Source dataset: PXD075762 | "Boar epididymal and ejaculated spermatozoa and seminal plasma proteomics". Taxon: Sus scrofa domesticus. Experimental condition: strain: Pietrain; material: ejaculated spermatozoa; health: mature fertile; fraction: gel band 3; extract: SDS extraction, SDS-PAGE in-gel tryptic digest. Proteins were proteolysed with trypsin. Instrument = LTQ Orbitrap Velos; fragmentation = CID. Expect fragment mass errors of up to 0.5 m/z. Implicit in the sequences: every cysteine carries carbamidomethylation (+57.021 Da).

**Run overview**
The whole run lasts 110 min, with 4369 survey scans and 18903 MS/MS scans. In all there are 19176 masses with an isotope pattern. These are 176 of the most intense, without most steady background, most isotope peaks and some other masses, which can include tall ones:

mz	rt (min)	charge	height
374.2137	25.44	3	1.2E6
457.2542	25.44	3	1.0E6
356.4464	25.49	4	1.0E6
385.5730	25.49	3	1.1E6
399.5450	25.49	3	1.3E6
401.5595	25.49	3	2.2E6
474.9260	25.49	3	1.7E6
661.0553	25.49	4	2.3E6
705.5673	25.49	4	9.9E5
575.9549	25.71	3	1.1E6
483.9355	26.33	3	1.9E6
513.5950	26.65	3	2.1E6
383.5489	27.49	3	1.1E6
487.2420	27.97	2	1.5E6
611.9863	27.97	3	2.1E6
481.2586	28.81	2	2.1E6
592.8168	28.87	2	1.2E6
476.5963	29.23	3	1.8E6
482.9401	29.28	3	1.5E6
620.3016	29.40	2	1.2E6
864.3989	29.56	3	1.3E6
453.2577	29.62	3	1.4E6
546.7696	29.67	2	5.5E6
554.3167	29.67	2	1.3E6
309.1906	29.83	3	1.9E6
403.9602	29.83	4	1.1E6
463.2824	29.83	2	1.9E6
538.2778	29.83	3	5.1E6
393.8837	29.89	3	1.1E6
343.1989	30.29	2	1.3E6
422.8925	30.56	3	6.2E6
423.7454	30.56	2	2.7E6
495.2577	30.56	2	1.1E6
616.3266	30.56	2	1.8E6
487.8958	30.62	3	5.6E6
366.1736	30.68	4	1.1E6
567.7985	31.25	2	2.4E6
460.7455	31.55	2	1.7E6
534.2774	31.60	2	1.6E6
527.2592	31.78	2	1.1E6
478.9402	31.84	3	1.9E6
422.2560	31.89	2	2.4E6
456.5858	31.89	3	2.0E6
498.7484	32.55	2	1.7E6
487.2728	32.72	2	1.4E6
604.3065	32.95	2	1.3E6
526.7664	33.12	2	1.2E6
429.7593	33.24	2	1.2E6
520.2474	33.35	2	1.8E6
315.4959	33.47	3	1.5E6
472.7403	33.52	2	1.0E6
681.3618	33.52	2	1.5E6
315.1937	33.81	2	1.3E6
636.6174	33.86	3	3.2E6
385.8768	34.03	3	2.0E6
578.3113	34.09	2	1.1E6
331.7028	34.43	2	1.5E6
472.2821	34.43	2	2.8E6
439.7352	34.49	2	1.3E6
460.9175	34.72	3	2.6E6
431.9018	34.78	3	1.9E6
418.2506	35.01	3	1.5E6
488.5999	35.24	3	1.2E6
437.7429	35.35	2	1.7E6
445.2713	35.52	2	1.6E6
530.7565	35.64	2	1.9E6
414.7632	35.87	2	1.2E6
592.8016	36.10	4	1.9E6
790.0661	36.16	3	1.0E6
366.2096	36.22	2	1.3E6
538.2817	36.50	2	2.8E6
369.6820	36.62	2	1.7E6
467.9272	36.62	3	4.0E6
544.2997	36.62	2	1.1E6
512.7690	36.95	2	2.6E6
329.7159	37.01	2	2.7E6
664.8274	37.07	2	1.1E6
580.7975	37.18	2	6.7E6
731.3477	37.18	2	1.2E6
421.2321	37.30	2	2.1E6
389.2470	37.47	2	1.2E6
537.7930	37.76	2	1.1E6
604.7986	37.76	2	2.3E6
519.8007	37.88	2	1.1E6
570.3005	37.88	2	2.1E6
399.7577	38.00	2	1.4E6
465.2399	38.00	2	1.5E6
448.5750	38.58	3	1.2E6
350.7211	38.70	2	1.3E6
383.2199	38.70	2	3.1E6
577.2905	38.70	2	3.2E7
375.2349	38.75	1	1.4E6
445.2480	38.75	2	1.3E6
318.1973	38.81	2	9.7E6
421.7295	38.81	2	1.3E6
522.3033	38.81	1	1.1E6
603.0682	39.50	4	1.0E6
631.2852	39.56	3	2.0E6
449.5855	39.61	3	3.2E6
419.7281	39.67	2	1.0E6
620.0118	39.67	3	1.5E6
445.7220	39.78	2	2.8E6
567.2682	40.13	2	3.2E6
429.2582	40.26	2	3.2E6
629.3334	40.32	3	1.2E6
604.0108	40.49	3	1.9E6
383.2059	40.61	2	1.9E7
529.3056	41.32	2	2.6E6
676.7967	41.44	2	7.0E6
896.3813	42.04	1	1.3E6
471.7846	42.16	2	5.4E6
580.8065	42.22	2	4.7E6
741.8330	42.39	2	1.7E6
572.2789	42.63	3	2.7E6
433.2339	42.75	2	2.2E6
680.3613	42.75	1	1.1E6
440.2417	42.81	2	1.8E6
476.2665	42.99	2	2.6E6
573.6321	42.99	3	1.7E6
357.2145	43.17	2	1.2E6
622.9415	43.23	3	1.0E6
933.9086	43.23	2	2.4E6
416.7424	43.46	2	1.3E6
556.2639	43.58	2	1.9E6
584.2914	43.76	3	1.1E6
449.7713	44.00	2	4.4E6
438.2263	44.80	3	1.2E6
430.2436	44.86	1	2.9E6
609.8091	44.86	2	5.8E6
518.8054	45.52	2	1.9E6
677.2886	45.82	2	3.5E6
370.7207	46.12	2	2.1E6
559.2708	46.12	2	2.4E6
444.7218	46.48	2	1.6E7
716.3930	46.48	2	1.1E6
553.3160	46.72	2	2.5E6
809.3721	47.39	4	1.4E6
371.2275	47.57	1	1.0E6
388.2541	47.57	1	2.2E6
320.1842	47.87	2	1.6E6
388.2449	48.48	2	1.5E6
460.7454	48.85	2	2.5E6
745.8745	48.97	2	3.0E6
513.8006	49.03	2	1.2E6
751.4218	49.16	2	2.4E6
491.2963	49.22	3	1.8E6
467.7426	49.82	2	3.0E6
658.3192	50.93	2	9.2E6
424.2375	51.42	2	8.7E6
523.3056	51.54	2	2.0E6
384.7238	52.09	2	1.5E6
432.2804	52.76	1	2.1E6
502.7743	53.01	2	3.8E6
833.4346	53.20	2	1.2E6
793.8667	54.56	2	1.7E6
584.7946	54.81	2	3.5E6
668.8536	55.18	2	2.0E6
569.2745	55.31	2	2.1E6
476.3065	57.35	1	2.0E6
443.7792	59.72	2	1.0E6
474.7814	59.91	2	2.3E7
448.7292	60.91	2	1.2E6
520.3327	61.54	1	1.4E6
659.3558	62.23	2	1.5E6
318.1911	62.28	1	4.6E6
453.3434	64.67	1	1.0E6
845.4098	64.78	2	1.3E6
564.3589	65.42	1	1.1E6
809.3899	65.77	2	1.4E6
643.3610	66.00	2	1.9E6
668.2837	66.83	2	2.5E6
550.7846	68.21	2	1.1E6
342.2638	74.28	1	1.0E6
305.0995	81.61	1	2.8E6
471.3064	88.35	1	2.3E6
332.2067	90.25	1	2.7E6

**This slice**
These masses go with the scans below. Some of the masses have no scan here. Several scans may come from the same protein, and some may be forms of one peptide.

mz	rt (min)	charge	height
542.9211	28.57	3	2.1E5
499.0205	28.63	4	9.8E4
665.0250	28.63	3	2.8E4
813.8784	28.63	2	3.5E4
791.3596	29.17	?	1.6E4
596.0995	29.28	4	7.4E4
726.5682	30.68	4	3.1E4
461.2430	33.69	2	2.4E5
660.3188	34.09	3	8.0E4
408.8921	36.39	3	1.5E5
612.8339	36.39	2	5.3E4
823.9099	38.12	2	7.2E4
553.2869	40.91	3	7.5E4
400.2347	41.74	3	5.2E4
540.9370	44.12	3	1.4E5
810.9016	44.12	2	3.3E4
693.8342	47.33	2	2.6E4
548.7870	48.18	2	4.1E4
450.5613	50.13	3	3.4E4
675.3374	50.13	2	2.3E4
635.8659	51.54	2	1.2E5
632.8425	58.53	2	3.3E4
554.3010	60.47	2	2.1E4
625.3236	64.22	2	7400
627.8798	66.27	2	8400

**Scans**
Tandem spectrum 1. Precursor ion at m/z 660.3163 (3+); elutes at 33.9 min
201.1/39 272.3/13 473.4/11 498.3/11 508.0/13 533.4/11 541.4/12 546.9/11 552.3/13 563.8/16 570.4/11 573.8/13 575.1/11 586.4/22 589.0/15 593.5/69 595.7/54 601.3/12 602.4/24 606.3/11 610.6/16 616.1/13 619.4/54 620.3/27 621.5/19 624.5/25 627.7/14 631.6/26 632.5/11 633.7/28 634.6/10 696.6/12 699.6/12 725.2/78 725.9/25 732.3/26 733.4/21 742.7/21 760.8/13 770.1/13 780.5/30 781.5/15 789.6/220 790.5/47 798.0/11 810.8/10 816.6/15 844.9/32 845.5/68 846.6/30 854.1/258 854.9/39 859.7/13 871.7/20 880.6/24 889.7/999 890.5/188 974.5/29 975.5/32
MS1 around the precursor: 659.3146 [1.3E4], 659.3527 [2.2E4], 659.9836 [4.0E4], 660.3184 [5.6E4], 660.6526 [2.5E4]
Peak annotations:
725.2 → y13^2
789.6 → y14^2
854.1 → y15^2
889.7 → y16^2
201.1 → b2
844.9 → y15-H2O^2
What it could be:
  SLAEEEGTFGDKTDTHLK at M+1 (confidence 99%)

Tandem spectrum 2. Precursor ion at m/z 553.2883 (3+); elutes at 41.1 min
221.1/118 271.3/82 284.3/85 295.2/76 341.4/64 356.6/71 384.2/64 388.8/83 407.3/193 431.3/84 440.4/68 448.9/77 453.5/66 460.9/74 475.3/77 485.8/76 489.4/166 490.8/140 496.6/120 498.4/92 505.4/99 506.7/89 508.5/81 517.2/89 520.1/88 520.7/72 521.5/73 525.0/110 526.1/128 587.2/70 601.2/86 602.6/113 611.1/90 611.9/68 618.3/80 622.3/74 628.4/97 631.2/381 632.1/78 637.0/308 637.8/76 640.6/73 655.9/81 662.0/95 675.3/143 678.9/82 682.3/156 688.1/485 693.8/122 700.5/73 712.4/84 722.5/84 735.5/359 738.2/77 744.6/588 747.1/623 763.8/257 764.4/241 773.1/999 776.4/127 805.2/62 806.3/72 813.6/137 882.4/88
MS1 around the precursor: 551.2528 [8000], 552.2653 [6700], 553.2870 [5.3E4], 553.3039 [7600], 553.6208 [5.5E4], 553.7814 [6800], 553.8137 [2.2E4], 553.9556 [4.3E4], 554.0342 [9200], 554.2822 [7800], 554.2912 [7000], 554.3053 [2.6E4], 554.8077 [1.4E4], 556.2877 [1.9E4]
Peak annotations:
295.2 → y2
618.3 → y5
675.3 → y6
776.4 → y7
388.8 → y7^2
631.2 → y11^2
688.1 → y12^2
744.6 → y13^2
773.1 → y14^2
284.3 → b3
882.4 → b8
682.3 → b13^2
747.1 → b14^2
622.3 → y11-H2O^2
735.5 → y13-H2O^2 or b7-H2O
What it could be:
  LGLIKVEETGSHVEM[+15.9949] (confidence 99%)

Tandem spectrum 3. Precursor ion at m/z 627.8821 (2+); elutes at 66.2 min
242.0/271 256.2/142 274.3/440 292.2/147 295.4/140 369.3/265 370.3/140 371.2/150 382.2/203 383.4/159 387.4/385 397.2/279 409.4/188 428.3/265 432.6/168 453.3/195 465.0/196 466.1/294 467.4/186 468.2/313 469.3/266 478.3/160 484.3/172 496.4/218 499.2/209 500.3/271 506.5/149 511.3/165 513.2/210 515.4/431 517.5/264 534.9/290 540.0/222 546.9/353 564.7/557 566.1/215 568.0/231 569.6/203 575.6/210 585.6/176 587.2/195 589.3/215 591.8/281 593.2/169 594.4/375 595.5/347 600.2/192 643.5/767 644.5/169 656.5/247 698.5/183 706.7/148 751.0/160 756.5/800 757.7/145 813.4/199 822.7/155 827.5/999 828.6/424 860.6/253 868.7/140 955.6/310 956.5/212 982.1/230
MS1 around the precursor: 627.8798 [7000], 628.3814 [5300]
Peak annotations:
274.3 → y2
387.4 → y3
515.4 → y4
643.5 → y5
756.5 → y6
827.5 → y7
955.6 → y8
478.3 → y8^2
534.9 → y9^2
428.3 → b4
868.7 → b8
256.2 → y2-H2O
369.3 → y3-H2O
594.4 → b6-H2O
644.5 → y5 M+1
757.7 → y6 M+1
828.6 → y7 M+1
956.5 → y8 M+1
What it could be:
  VSLQAIQQLVR (confidence 99%)

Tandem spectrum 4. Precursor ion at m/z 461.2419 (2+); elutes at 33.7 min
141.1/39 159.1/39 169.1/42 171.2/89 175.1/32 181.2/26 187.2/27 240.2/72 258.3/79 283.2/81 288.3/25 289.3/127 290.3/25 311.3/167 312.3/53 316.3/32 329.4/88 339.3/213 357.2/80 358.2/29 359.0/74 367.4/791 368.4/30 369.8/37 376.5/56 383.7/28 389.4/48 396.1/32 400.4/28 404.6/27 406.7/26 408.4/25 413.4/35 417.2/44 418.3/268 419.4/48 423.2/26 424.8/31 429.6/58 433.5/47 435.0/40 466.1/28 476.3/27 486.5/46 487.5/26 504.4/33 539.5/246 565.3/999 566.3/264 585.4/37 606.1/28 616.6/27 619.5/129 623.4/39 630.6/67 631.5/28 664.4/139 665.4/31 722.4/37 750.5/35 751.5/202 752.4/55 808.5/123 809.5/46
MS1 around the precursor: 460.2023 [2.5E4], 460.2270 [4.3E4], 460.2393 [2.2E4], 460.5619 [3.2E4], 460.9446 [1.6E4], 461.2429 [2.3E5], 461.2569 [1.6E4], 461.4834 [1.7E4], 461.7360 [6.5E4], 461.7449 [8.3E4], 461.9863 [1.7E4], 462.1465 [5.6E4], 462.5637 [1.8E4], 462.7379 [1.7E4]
Peak annotations:
175.1 → y1
289.3 → y2
418.3 → y3
565.3 → y4
283.2 → y4^2
664.4 → y5
751.5 → y6
808.5 → y7
171.2 → b2
258.3 → b3
357.2 → b4
504.4 → b5
367.4 → y6-H2O^2
240.2 → b3-H2O
339.3 → b4-H2O
419.4 → y3 M+1
566.3 → y4 M+1
665.4 → y5 M+1
752.4 → y6 M+1
809.5 → y7 M+1
What it could be:
  LGSVFENR (confidence 99%)

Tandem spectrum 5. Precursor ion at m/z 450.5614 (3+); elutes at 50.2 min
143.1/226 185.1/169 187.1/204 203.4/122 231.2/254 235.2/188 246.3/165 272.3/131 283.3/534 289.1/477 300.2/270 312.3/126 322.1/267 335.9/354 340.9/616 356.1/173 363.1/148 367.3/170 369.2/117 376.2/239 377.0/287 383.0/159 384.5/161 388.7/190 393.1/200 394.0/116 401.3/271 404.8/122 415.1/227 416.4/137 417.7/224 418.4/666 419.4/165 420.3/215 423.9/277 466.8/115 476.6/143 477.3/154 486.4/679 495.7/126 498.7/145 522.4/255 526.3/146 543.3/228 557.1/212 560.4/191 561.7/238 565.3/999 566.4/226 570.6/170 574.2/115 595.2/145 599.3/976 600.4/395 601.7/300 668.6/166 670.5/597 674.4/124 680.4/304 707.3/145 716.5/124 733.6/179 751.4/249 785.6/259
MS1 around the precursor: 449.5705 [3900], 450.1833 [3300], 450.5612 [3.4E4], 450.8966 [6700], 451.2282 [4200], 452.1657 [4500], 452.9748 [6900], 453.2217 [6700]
Peak annotations:
289.1 → y2
418.4 → y3
565.3 → y4
283.3 → y4^2
680.4 → y5
340.9 → y5^2
751.4 → y6
376.2 → y6^2
486.4 → b4
599.3 → b5
300.2 → b5^2
670.5 → b6
335.9 → b6^2
785.6 → b7
466.8 → b8^2
401.3 → y3-NH3
419.4 → y3 M+1
566.4 → y4 M+1
600.4 → b5 M+1
What it could be:
  KEDILADFENR (confidence 99%)

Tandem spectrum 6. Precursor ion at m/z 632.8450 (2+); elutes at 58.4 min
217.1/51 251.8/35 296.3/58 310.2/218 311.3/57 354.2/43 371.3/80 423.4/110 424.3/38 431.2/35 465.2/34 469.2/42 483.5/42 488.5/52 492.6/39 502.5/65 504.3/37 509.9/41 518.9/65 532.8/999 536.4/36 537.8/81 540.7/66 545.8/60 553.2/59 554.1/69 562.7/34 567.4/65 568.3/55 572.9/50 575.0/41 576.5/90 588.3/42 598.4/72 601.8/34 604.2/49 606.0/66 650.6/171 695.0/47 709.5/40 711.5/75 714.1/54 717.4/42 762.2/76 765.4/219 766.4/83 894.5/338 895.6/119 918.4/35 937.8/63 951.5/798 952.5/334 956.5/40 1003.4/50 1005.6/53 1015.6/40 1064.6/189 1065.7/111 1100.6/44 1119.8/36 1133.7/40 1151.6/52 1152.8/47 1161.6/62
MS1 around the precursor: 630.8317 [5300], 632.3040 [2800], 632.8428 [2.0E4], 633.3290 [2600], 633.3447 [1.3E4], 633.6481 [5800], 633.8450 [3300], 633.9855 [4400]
Peak annotations:
310.2 → y2
423.4 → y3
536.4 → y4
650.6 → y5
765.4 → y6
894.5 → y7
951.5 → y8
1064.6 → y9
532.8 → y9^2
1151.6 → y10
576.5 → y10^2
371.3 → b4
1133.7 → y10-H2O
296.3 → b3-H2O
711.5 → b7-H2O
1100.6 → b10-H2O
424.3 → y3 M+1
766.4 → y6 M+1
895.6 → y7 M+1
952.5 → y8 M+1
1065.7 → y9 M+1
What it could be:
  LSLGEDNLLYK (confidence 99%)

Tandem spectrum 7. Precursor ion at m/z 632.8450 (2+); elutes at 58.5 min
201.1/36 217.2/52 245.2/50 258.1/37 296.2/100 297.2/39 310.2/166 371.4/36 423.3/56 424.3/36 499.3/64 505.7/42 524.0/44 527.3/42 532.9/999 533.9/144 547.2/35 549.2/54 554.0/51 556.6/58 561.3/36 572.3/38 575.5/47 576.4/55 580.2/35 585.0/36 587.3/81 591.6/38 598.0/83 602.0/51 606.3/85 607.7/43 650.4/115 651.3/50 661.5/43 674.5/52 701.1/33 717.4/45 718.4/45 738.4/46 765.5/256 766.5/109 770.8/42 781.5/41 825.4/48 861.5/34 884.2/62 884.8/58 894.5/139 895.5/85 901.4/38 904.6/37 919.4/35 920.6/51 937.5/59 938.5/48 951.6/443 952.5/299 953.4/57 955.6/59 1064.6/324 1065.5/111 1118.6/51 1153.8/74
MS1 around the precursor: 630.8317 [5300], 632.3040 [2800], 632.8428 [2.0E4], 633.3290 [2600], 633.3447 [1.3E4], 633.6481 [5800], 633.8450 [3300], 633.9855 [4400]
Same precursor as scan 6 and at about the same time. Shared peaks include that scan's y3, y5, y6, y7, y8, y9, y9^2 and y10^2.
Peak annotations:
310.2 → y2
423.3 → y3
650.4 → y5
765.5 → y6
894.5 → y7
951.6 → y8
1064.6 → y9
532.9 → y9^2
576.4 → y10^2
201.1 → b2
371.4 → b4
955.6 → b9
1118.6 → b10
296.2 → b3-H2O
825.4 → b8-NH3
937.5 → b9-H2O
587.3 → a6
651.3 → y5 M+1
766.5 → y6 M+1
895.5 → y7 M+1
952.5 → y8 M+1
1065.5 → y9 M+1
What it could be:
  LSLGEDNLLYK (confidence 99%)

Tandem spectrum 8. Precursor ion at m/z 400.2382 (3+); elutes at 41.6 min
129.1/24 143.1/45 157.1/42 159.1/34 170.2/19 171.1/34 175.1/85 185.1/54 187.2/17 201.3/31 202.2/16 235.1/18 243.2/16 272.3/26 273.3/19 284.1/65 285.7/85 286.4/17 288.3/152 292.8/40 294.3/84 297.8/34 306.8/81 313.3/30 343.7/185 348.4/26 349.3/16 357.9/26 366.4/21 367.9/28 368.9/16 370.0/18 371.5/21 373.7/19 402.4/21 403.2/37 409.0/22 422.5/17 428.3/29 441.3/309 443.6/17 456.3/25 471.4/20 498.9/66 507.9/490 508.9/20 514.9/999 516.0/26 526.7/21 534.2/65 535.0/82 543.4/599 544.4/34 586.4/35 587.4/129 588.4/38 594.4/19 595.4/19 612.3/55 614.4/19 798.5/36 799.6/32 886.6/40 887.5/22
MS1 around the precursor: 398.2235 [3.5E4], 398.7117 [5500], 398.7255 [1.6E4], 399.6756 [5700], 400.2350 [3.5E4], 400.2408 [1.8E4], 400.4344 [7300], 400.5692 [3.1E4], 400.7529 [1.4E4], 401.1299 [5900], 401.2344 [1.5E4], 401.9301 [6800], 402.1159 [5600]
Peak annotations:
175.1 → y1
288.3 → y2
201.3 → y3^2
587.4 → y4
294.3 → y4^2
886.6 → y7
507.9 → y8^2
543.4 → y9^2
185.1 → b2
313.3 → b3
428.3 → b4
612.3 → b6
306.8 → b6^2
798.5 → b7
456.3 → b8^2
159.1 → immonium W
588.4 → y4 M+1
887.5 → y7 M+1
What it could be:
  IAKDPSWIIR (confidence 90%)

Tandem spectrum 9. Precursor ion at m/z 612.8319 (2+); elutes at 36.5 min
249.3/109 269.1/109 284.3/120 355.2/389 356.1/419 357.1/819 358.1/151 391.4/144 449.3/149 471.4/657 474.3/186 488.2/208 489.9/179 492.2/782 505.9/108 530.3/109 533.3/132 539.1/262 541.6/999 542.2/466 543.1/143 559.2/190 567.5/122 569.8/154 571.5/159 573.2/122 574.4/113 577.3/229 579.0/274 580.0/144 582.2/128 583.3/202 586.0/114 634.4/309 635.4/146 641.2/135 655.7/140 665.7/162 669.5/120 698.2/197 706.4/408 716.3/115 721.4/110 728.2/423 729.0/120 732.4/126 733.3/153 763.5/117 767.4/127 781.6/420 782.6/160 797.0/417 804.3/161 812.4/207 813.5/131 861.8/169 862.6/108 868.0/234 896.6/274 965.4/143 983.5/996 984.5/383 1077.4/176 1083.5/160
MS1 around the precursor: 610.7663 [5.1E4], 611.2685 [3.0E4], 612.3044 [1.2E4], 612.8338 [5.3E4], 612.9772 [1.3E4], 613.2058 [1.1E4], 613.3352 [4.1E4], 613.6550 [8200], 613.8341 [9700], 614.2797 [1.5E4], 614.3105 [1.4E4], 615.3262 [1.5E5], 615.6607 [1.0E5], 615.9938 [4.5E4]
Peak annotations:
471.4 → y4
634.4 → y5
781.6 → y6
391.4 → y6^2
896.6 → y7
983.5 → y8
492.2 → y8^2
542.2 → y9^2
573.2 → b6-H2O
635.4 → y5 M+1
782.6 → y6 M+1
984.5 → y8 M+1
What it could be:
  AAVSDFYPVKK (confidence 95%)

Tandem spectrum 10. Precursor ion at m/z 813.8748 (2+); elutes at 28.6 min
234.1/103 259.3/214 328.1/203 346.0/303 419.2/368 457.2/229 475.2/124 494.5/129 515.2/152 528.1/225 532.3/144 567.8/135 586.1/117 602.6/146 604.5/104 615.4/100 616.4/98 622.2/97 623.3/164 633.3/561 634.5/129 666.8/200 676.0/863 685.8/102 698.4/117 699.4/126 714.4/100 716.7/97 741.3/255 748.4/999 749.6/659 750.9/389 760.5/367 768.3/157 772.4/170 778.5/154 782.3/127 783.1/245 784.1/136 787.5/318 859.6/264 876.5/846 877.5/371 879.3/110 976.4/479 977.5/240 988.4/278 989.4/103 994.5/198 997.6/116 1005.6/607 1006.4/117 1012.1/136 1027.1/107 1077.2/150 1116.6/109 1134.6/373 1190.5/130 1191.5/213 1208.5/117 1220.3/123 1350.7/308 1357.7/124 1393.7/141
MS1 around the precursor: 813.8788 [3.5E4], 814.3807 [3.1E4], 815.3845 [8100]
Peak annotations:
234.1 → y2
419.2 → y4
532.3 → y5
633.3 → y6
748.4 → y7
876.5 → y8
1005.6 → y9
1134.6 → y10
567.8 → y10^2
1350.7 → y12
676.0 → y12^2
622.2 → b5
879.3 → b7
994.5 → b8
1208.5 → b10
1393.7 → b12
615.4 → y6-H2O
475.2 → b4-H2O
976.4 → b8-H2O
1190.5 → b10-H2O
1191.5 → b10-NH3
634.5 → y6 M+1
877.5 → y8 M+1
977.5 → b8-H2O M+1
1006.4 → y9 M+1
What it could be:
  EFSEEEKDTLGQSK (confidence 99%)

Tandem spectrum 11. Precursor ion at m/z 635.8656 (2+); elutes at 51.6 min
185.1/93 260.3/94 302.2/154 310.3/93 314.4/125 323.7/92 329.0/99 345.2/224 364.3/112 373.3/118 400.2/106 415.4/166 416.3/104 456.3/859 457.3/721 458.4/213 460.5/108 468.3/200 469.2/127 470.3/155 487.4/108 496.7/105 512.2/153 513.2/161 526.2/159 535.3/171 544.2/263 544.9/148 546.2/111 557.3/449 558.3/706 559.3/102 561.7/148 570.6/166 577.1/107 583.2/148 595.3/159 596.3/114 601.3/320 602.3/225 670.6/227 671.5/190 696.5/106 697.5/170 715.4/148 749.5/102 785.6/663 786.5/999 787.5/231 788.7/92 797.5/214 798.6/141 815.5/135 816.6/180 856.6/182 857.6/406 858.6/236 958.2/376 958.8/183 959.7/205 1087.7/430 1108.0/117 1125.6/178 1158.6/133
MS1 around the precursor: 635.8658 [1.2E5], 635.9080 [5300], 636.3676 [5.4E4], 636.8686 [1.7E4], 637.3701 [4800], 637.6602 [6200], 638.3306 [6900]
Peak annotations:
260.3 → y2
456.3 → y4
557.3 → y5
670.6 → y6
785.6 → y7
856.6 → y8
185.1 → b2
314.4 → b3
415.4 → b4
601.3 → b6
815.5 → b8
468.3 → b5-H2O
696.5 → b7-H2O
797.5 → b8-H2O
798.6 → b8-H2O M+1
What it could be:
  IAETADLTPVLK (confidence 99%)

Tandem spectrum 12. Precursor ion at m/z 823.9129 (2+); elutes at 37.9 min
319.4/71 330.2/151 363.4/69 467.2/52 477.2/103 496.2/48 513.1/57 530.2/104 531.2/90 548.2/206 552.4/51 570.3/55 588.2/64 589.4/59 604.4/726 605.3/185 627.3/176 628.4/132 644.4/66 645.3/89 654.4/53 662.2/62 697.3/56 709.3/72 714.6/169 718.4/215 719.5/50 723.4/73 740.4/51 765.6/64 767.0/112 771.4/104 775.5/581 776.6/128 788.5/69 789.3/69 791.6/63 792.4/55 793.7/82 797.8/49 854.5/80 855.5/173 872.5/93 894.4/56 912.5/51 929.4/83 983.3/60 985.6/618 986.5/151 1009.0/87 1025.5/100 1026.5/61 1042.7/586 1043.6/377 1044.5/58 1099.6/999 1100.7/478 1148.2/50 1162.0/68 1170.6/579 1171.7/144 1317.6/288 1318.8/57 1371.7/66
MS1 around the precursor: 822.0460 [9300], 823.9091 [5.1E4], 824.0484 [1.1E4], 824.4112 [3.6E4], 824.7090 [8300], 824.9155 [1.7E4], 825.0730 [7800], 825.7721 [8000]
Peak annotations:
319.4 → y3
604.4 → y6
718.4 → y7
775.5 → y8
985.6 → y10
1042.7 → y11
1099.6 → y12
1170.6 → y13
1317.6 → y14
723.4 → y15^2
767.0 → y16^2
330.2 → b3
477.2 → b4
548.2 → b5
605.3 → b6
662.2 → b7
872.5 → b9
929.4 → b10
714.6 → y15-H2O^2
530.2 → b5-H2O
588.2 → b6-NH3
644.4 → b7-H2O
645.3 → b7-NH3
854.5 → b9-H2O
855.5 → b9-NH3
912.5 → b10-NH3
1025.5 → b11-H2O
719.5 → y7 M+1
776.6 → y8 M+1
986.5 → y10 M+1
1100.7 → y12 M+1
1171.7 → y13 M+1
1318.8 → y14 M+1
What it could be:
  NSQFAGGPLGNPSTTAK (confidence 99%)

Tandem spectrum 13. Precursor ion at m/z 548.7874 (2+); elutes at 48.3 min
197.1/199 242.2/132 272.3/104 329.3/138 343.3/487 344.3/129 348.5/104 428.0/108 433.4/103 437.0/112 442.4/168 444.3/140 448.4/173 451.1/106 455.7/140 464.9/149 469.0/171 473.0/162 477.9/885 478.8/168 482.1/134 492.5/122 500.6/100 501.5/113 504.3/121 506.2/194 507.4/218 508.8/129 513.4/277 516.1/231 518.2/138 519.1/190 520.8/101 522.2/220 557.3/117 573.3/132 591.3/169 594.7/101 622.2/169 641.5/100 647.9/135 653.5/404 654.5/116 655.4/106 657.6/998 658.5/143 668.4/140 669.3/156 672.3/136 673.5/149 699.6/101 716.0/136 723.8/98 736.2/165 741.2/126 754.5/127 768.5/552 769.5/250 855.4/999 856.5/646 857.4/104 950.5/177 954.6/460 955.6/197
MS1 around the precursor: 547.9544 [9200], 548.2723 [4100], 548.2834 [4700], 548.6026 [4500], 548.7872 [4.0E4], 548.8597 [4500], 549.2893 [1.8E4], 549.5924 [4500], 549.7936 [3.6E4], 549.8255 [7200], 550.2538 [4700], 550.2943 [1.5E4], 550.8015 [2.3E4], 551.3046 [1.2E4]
Against scan 9, the neutral mass is about 128.09 Da lighter. Shifted by that mass: scan 9's y4 to 343.3 (y3 here), y5 to 506.2 (y4 here), y6 to 653.5 (y5 here), y7 to 768.5 (y6 here), y8 to 855.4 (y7 here).
Peak annotations:
343.3 → y3
506.2 → y4
653.5 → y5
768.5 → y6
855.4 → y7
954.6 → y8
477.9 → y8^2
513.4 → y9^2
242.2 → b3
329.3 → b4
444.3 → b5
591.3 → b6
754.5 → b7
950.5 → b9
573.3 → b6-H2O
654.5 → y5 M+1
769.5 → y6 M+1
856.5 → y7 M+1
955.6 → y8 M+1
What it could be:
  AAVSDFYPVK (confidence 99%)

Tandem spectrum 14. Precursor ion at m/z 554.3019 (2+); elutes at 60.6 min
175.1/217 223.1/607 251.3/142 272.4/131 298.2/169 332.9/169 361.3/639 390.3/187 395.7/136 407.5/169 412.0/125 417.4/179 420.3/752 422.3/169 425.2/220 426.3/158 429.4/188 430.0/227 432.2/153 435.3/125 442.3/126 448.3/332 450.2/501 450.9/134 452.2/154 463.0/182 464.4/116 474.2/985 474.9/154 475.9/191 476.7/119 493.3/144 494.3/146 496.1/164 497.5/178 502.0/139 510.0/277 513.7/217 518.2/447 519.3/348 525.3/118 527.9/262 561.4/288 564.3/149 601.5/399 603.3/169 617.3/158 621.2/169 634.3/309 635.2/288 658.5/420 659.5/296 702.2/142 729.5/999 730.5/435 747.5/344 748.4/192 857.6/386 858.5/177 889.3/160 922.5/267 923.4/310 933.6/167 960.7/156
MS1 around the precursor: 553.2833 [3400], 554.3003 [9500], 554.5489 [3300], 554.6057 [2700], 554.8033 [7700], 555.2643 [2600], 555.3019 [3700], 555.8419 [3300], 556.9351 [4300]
Peak annotations:
175.1 → y1
361.3 → y2
474.2 → y3
658.5 → y5
729.5 → y6
857.6 → y7
429.4 → y7^2
251.3 → b2
450.2 → b4
634.3 → b6
747.5 → b7
933.6 → b8
432.2 → b4-H2O
617.3 → b6-NH3
223.1 → a2
730.5 → y6 M+1
748.4 → b7 M+1
858.5 → y7 M+1
What it could be:
  SYQALALWR (confidence 99%)

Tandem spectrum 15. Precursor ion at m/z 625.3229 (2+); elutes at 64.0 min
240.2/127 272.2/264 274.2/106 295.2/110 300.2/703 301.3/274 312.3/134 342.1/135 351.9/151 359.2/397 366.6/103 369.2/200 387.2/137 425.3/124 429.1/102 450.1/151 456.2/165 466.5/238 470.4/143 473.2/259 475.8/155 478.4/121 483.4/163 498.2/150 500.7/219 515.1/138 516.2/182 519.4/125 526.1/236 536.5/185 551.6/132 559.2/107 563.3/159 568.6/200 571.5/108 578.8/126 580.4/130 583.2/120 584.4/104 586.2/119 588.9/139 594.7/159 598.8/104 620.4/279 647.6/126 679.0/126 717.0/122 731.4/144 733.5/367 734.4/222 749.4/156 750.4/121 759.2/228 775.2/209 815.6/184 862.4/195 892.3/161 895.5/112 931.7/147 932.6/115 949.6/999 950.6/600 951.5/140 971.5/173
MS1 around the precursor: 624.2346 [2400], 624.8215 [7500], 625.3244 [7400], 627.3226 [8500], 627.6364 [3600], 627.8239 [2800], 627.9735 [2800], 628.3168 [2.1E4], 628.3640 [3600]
Peak annotations:
473.2 → y4
620.4 → y5
733.5 → y6
862.4 → y7
949.6 → y8
300.2 → b2
387.2 → b3
516.2 → b4
342.1 → y3-NH3
456.2 → y4-NH3
369.2 → b3-H2O
498.2 → b4-H2O
272.2 → y2 or a2
359.2 → y3 or a3
734.4 → y6 M+1
950.6 → y8 M+1
What it could be:
  LWSEIFNSPR at M+1 (confidence 99%)

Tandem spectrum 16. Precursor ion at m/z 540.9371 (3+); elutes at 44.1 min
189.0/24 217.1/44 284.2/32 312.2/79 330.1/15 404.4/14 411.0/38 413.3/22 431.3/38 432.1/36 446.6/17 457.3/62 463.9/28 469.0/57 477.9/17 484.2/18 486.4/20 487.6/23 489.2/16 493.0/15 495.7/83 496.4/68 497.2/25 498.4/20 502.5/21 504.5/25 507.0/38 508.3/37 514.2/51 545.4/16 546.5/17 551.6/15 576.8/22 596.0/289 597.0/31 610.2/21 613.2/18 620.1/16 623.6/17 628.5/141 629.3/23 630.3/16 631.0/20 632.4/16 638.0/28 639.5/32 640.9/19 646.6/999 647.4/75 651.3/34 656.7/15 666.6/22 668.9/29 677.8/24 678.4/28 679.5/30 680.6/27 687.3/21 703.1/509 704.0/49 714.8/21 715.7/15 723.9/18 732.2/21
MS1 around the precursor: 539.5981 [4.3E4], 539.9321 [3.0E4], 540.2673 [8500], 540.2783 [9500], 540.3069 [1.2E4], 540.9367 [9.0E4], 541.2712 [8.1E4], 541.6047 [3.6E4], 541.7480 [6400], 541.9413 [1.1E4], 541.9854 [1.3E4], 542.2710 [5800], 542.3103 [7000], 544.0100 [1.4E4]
Peak annotations:
495.7 → y8^2
596.0 → y10^2
646.6 → y11^2
703.1 → y12^2
217.1 → b2
431.3 → b4
312.2 → b3-H2O
What it could be:
  DTITTVQFPGDRDR (confidence 99%)

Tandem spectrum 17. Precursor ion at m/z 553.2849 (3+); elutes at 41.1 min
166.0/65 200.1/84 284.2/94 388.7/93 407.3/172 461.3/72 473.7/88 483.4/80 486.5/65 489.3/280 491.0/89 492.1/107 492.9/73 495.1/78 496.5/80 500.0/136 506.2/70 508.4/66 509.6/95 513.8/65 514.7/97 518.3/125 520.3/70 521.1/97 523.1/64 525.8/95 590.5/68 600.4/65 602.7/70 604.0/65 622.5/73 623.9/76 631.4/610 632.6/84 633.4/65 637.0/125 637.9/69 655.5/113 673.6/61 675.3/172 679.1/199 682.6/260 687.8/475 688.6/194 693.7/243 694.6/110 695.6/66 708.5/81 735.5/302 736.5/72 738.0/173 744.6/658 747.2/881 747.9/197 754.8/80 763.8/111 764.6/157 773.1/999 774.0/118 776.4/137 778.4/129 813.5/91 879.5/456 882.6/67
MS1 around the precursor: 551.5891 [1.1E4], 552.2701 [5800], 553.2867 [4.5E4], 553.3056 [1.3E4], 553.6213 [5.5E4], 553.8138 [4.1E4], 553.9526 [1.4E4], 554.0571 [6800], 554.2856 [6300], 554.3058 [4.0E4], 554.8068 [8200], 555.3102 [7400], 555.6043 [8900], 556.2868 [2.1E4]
The same precursor as scan 2 and at about the same time. The peaks in common include that scan's b14^2, y6, y7, y7^2, y11^2, y12^2, y13^2 and y14^2.
Peak annotations:
166.0 → y1
675.3 → y6
776.4 → y7
388.7 → y7^2
631.4 → y11^2
687.8 → y12^2
744.6 → y13^2
773.1 → y14^2
284.2 → b3
882.6 → b8
492.1 → b9^2
521.1 → b10^2
682.6 → b13^2
747.2 → b14^2
508.4 → b5-NH3
483.4 → b9-H2O^2
738.0 → b14-H2O^2
735.5 → y13-H2O^2 or b7-H2O
What it could be:
  LGLIKVEETGSHVEM[+15.9949] (confidence 99%)

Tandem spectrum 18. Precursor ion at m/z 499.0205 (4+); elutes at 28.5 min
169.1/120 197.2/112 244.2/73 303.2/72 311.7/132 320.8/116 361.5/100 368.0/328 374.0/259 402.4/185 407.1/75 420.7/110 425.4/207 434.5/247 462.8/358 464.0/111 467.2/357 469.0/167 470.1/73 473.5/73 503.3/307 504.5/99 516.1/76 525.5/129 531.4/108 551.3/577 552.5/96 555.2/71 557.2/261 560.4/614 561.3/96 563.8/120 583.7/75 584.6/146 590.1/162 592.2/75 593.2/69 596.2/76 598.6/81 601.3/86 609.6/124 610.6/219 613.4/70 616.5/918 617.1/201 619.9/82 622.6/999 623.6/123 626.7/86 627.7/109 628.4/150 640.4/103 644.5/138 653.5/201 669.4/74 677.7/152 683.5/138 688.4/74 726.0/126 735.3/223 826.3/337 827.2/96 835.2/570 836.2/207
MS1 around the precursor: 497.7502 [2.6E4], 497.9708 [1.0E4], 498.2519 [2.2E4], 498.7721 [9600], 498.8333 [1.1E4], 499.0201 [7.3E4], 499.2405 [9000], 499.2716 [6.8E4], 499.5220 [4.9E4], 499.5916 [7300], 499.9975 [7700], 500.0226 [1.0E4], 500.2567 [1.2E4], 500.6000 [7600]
Peak annotations:
303.2 → y2
402.4 → y3
503.3 → y4
640.4 → y5
320.8 → y5^2
434.5 → y8^2
560.4 → y10^2
407.1 → y11^3
653.5 → y12^2
835.2 → y15^2
557.2 → y15^3
622.6 → y17^3
525.5 → b5
688.4 → b6
563.8 → b10^2
592.2 → b11^2
627.7 → b12^2
677.7 → b13^2
What it could be:
  KPVSLYSVHDGAVHTVQR (confidence 99%)

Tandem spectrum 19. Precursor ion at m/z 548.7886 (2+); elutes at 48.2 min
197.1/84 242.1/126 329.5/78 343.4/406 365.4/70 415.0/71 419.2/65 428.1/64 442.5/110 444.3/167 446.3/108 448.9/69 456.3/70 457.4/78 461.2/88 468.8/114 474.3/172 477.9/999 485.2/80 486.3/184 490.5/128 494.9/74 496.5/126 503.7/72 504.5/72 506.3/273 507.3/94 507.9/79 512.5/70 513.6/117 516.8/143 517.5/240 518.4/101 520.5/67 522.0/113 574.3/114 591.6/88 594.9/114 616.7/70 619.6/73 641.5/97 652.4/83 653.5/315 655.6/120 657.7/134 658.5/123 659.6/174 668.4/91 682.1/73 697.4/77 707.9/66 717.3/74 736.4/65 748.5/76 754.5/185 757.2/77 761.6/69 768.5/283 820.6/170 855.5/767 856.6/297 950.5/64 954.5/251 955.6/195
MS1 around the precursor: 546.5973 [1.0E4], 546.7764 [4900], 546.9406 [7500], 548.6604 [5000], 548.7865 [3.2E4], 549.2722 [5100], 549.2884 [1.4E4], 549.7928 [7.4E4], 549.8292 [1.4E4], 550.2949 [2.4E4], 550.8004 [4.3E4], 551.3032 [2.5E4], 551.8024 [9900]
Same precursor as scan 13 and at about the same time. Recurring here: scan 13's y3, y4, y5, y6, y7, y8, y8^2 and y9^2.
Peak annotations:
343.4 → y3
506.3 → y4
653.5 → y5
768.5 → y6
855.5 → y7
954.5 → y8
477.9 → y8^2
513.6 → y9^2
242.1 → b3
444.3 → b5
754.5 → b7
950.5 → b9
736.4 → b7-H2O
507.3 → y4 M+1
856.6 → y7 M+1
955.6 → y8 M+1
What it could be:
  AAVSDFYPVK (confidence 99%)

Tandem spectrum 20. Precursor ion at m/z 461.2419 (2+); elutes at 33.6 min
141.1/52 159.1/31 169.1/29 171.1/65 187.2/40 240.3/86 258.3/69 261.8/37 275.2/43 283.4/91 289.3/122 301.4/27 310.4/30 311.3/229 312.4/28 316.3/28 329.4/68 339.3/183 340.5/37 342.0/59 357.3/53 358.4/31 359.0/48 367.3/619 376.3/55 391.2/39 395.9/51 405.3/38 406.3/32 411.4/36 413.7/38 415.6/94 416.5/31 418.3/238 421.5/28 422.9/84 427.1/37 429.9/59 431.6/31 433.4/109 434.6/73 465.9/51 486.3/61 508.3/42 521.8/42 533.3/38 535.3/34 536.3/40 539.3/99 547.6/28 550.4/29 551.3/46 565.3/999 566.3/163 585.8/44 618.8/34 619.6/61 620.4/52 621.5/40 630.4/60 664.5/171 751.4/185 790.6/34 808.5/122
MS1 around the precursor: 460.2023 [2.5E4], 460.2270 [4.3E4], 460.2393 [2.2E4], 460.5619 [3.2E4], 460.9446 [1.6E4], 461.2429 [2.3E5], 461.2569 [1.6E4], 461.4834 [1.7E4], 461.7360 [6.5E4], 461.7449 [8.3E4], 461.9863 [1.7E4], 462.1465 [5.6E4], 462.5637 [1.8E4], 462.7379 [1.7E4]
The same precursor as scan 4 and at about the same time. Shared peaks include scan 4's b4, y2, y3, y4, y4^2, y5, y6 and y7.
Peak annotations:
289.3 → y2
418.3 → y3
565.3 → y4
283.4 → y4^2
664.5 → y5
751.4 → y6
808.5 → y7
258.3 → b3
357.3 → b4
367.3 → y6-H2O^2
790.6 → y7-H2O
240.3 → b3-H2O
339.3 → b4-H2O
486.3 → b5-H2O
566.3 → y4 M+1
What it could be:
  LGSVFENR (confidence 99%)

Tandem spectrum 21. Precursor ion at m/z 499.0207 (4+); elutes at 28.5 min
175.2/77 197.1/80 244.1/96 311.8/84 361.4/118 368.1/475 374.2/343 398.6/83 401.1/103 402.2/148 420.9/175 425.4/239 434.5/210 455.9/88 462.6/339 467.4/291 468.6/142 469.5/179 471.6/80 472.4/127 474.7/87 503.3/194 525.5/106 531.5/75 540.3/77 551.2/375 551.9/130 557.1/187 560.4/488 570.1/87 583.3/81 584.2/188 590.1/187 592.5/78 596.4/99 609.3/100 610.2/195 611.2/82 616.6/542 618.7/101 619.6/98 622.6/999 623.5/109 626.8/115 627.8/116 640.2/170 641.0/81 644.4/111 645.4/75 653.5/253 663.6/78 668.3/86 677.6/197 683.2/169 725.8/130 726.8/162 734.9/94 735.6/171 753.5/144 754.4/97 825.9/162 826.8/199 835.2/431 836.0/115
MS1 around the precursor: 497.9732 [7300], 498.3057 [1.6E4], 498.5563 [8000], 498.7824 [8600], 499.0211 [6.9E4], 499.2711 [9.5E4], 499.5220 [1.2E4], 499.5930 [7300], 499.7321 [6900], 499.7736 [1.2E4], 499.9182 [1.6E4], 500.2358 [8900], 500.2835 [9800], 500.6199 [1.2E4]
Same precursor as scan 18 and at about the same time. Shared peaks include that scan's b13^2, y3, y4, y5, y10^2, y12^2, y15^2 and y17^3.
Peak annotations:
175.2 → y1
402.2 → y3
503.3 → y4
640.2 → y5
560.4 → y10^2
374.2 → y10^3
653.5 → y12^2
734.9 → y13^2
835.2 → y15^2
622.6 → y17^3
592.5 → b11^2
627.8 → b12^2
677.6 → b13^2
531.5 → b15^3
641.0 → y5 M+1
What it could be:
  KPVSLYSVHDGAVHTVQR (confidence 99%)

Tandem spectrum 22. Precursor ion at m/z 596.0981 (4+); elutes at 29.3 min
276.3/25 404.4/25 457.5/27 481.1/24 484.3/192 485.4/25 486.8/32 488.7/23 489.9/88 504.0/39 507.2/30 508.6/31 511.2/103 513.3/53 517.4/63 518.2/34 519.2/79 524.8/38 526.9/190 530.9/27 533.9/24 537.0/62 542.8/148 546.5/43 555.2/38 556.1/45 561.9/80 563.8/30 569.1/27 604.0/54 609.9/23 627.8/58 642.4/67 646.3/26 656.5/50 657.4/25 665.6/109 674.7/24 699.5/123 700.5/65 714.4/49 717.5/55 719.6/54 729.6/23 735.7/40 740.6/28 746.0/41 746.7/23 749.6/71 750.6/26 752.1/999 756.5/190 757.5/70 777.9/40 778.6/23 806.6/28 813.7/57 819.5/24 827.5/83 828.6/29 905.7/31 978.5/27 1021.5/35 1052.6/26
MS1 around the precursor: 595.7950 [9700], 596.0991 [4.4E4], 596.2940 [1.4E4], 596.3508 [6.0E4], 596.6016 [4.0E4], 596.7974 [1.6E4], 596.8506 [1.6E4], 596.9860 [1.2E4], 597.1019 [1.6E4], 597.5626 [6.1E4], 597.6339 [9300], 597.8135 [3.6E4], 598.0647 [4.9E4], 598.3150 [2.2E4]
Peak annotations:
484.3 → y4
642.4 → y6
699.5 → y7
756.5 → y8
827.5 → y9
1052.6 → y12
526.9 → y12^2
752.1 → y23^3
665.6 → b12^2
542.8 → b16^3
485.4 → y4 M+1
700.5 → y7 M+1
757.5 → y8 M+1
828.6 → y9 M+1
What it could be:
  KPVRPQVVEKPAPGAAGGSAPVLR (confidence 99%)

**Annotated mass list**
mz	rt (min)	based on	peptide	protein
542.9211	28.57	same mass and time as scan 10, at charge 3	EFSEEEKDTLGQSK	DNAI3
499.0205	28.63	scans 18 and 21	KPVSLYSVHDGAVHTVQR	DNAI3
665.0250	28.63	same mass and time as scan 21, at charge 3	KPVSLYSVHDGAVHTVQR	DNAI3
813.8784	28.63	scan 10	EFSEEEKDTLGQSK	DNAI3
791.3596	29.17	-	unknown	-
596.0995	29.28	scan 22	KPVRPQVVEKPAPGAAGGSAPVLR	Presequence protease, mitochondrial (A0A8D1BWT0)
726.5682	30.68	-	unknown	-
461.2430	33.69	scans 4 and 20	LGSVFENR	DNAI3
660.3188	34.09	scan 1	SLAEEEGTFGDKTDTHLK at M+1	DNAI3
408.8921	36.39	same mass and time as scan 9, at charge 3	AAVSDFYPVKK	DNAI3
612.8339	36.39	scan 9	AAVSDFYPVKK	DNAI3
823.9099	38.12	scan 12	NSQFAGGPLGNPSTTAK	Nuclear pore complex protein Nup155 (A0A8D1QV09)
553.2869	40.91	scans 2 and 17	LGLIKVEETGSHVEM[+15.9949]	DNAI3
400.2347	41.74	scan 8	IAKDPSWIIR	Presequence protease, mitochondrial (A0A8D1BWT0)
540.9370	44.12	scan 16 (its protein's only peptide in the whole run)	DTITTVQFPGDRDR	Disintegrin and metalloproteinase domain-containing protein 5-like (A0A5G2QTR7) (rests on one peptide)
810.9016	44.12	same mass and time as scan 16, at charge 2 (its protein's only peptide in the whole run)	DTITTVQFPGDRDR	Disintegrin and metalloproteinase domain-containing protein 5-like (A0A5G2QTR7) (rests on one peptide)
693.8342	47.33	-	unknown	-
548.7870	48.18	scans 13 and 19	AAVSDFYPVK	DNAI3
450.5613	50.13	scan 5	KEDILADFENR	DNAI3
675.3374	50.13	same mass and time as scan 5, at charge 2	KEDILADFENR	DNAI3
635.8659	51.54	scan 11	IAETADLTPVLK	Presequence protease, mitochondrial (A0A8D1BWT0)
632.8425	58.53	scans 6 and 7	LSLGEDNLLYK	DNAI3
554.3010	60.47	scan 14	SYQALALWR	Nuclear pore complex protein Nup155 (A0A8D1QV09)
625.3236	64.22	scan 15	LWSEIFNSPR at M+1	Presequence protease, mitochondrial (A0A8D1BWT0)
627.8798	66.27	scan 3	VSLQAIQQLVR	Nuclear pore complex protein Nup155 (A0A8D1QV09)

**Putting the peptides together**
- Scans 1, 2, 4, 5, 6, 7, 9, 10, 13, 17, 18, 19, 20 and 21: 9 peptides of Dynein axonemal intermediate chain 3 (DNAI3, A0A8D1YB76). These scans cover residues 71-92, 273-286, 318-335, 509-516, 596-606, 676-693 and 889-903 of its 904 residues.
- Scans 3, 12 and 14: 3 peptides of Nuclear pore complex protein Nup155 (A0A8D1QV09). These scans cover residues 783-799, 835-845 and 847-855 of its 1450 residues.
- Scans 8, 11, 15 and 22: 4 peptides of Presequence protease, mitochondrial (A0A8D1BWT0). These scans cover residues 791-800, 860-871, 919-942 and 1130-1139 of its 1139 residues.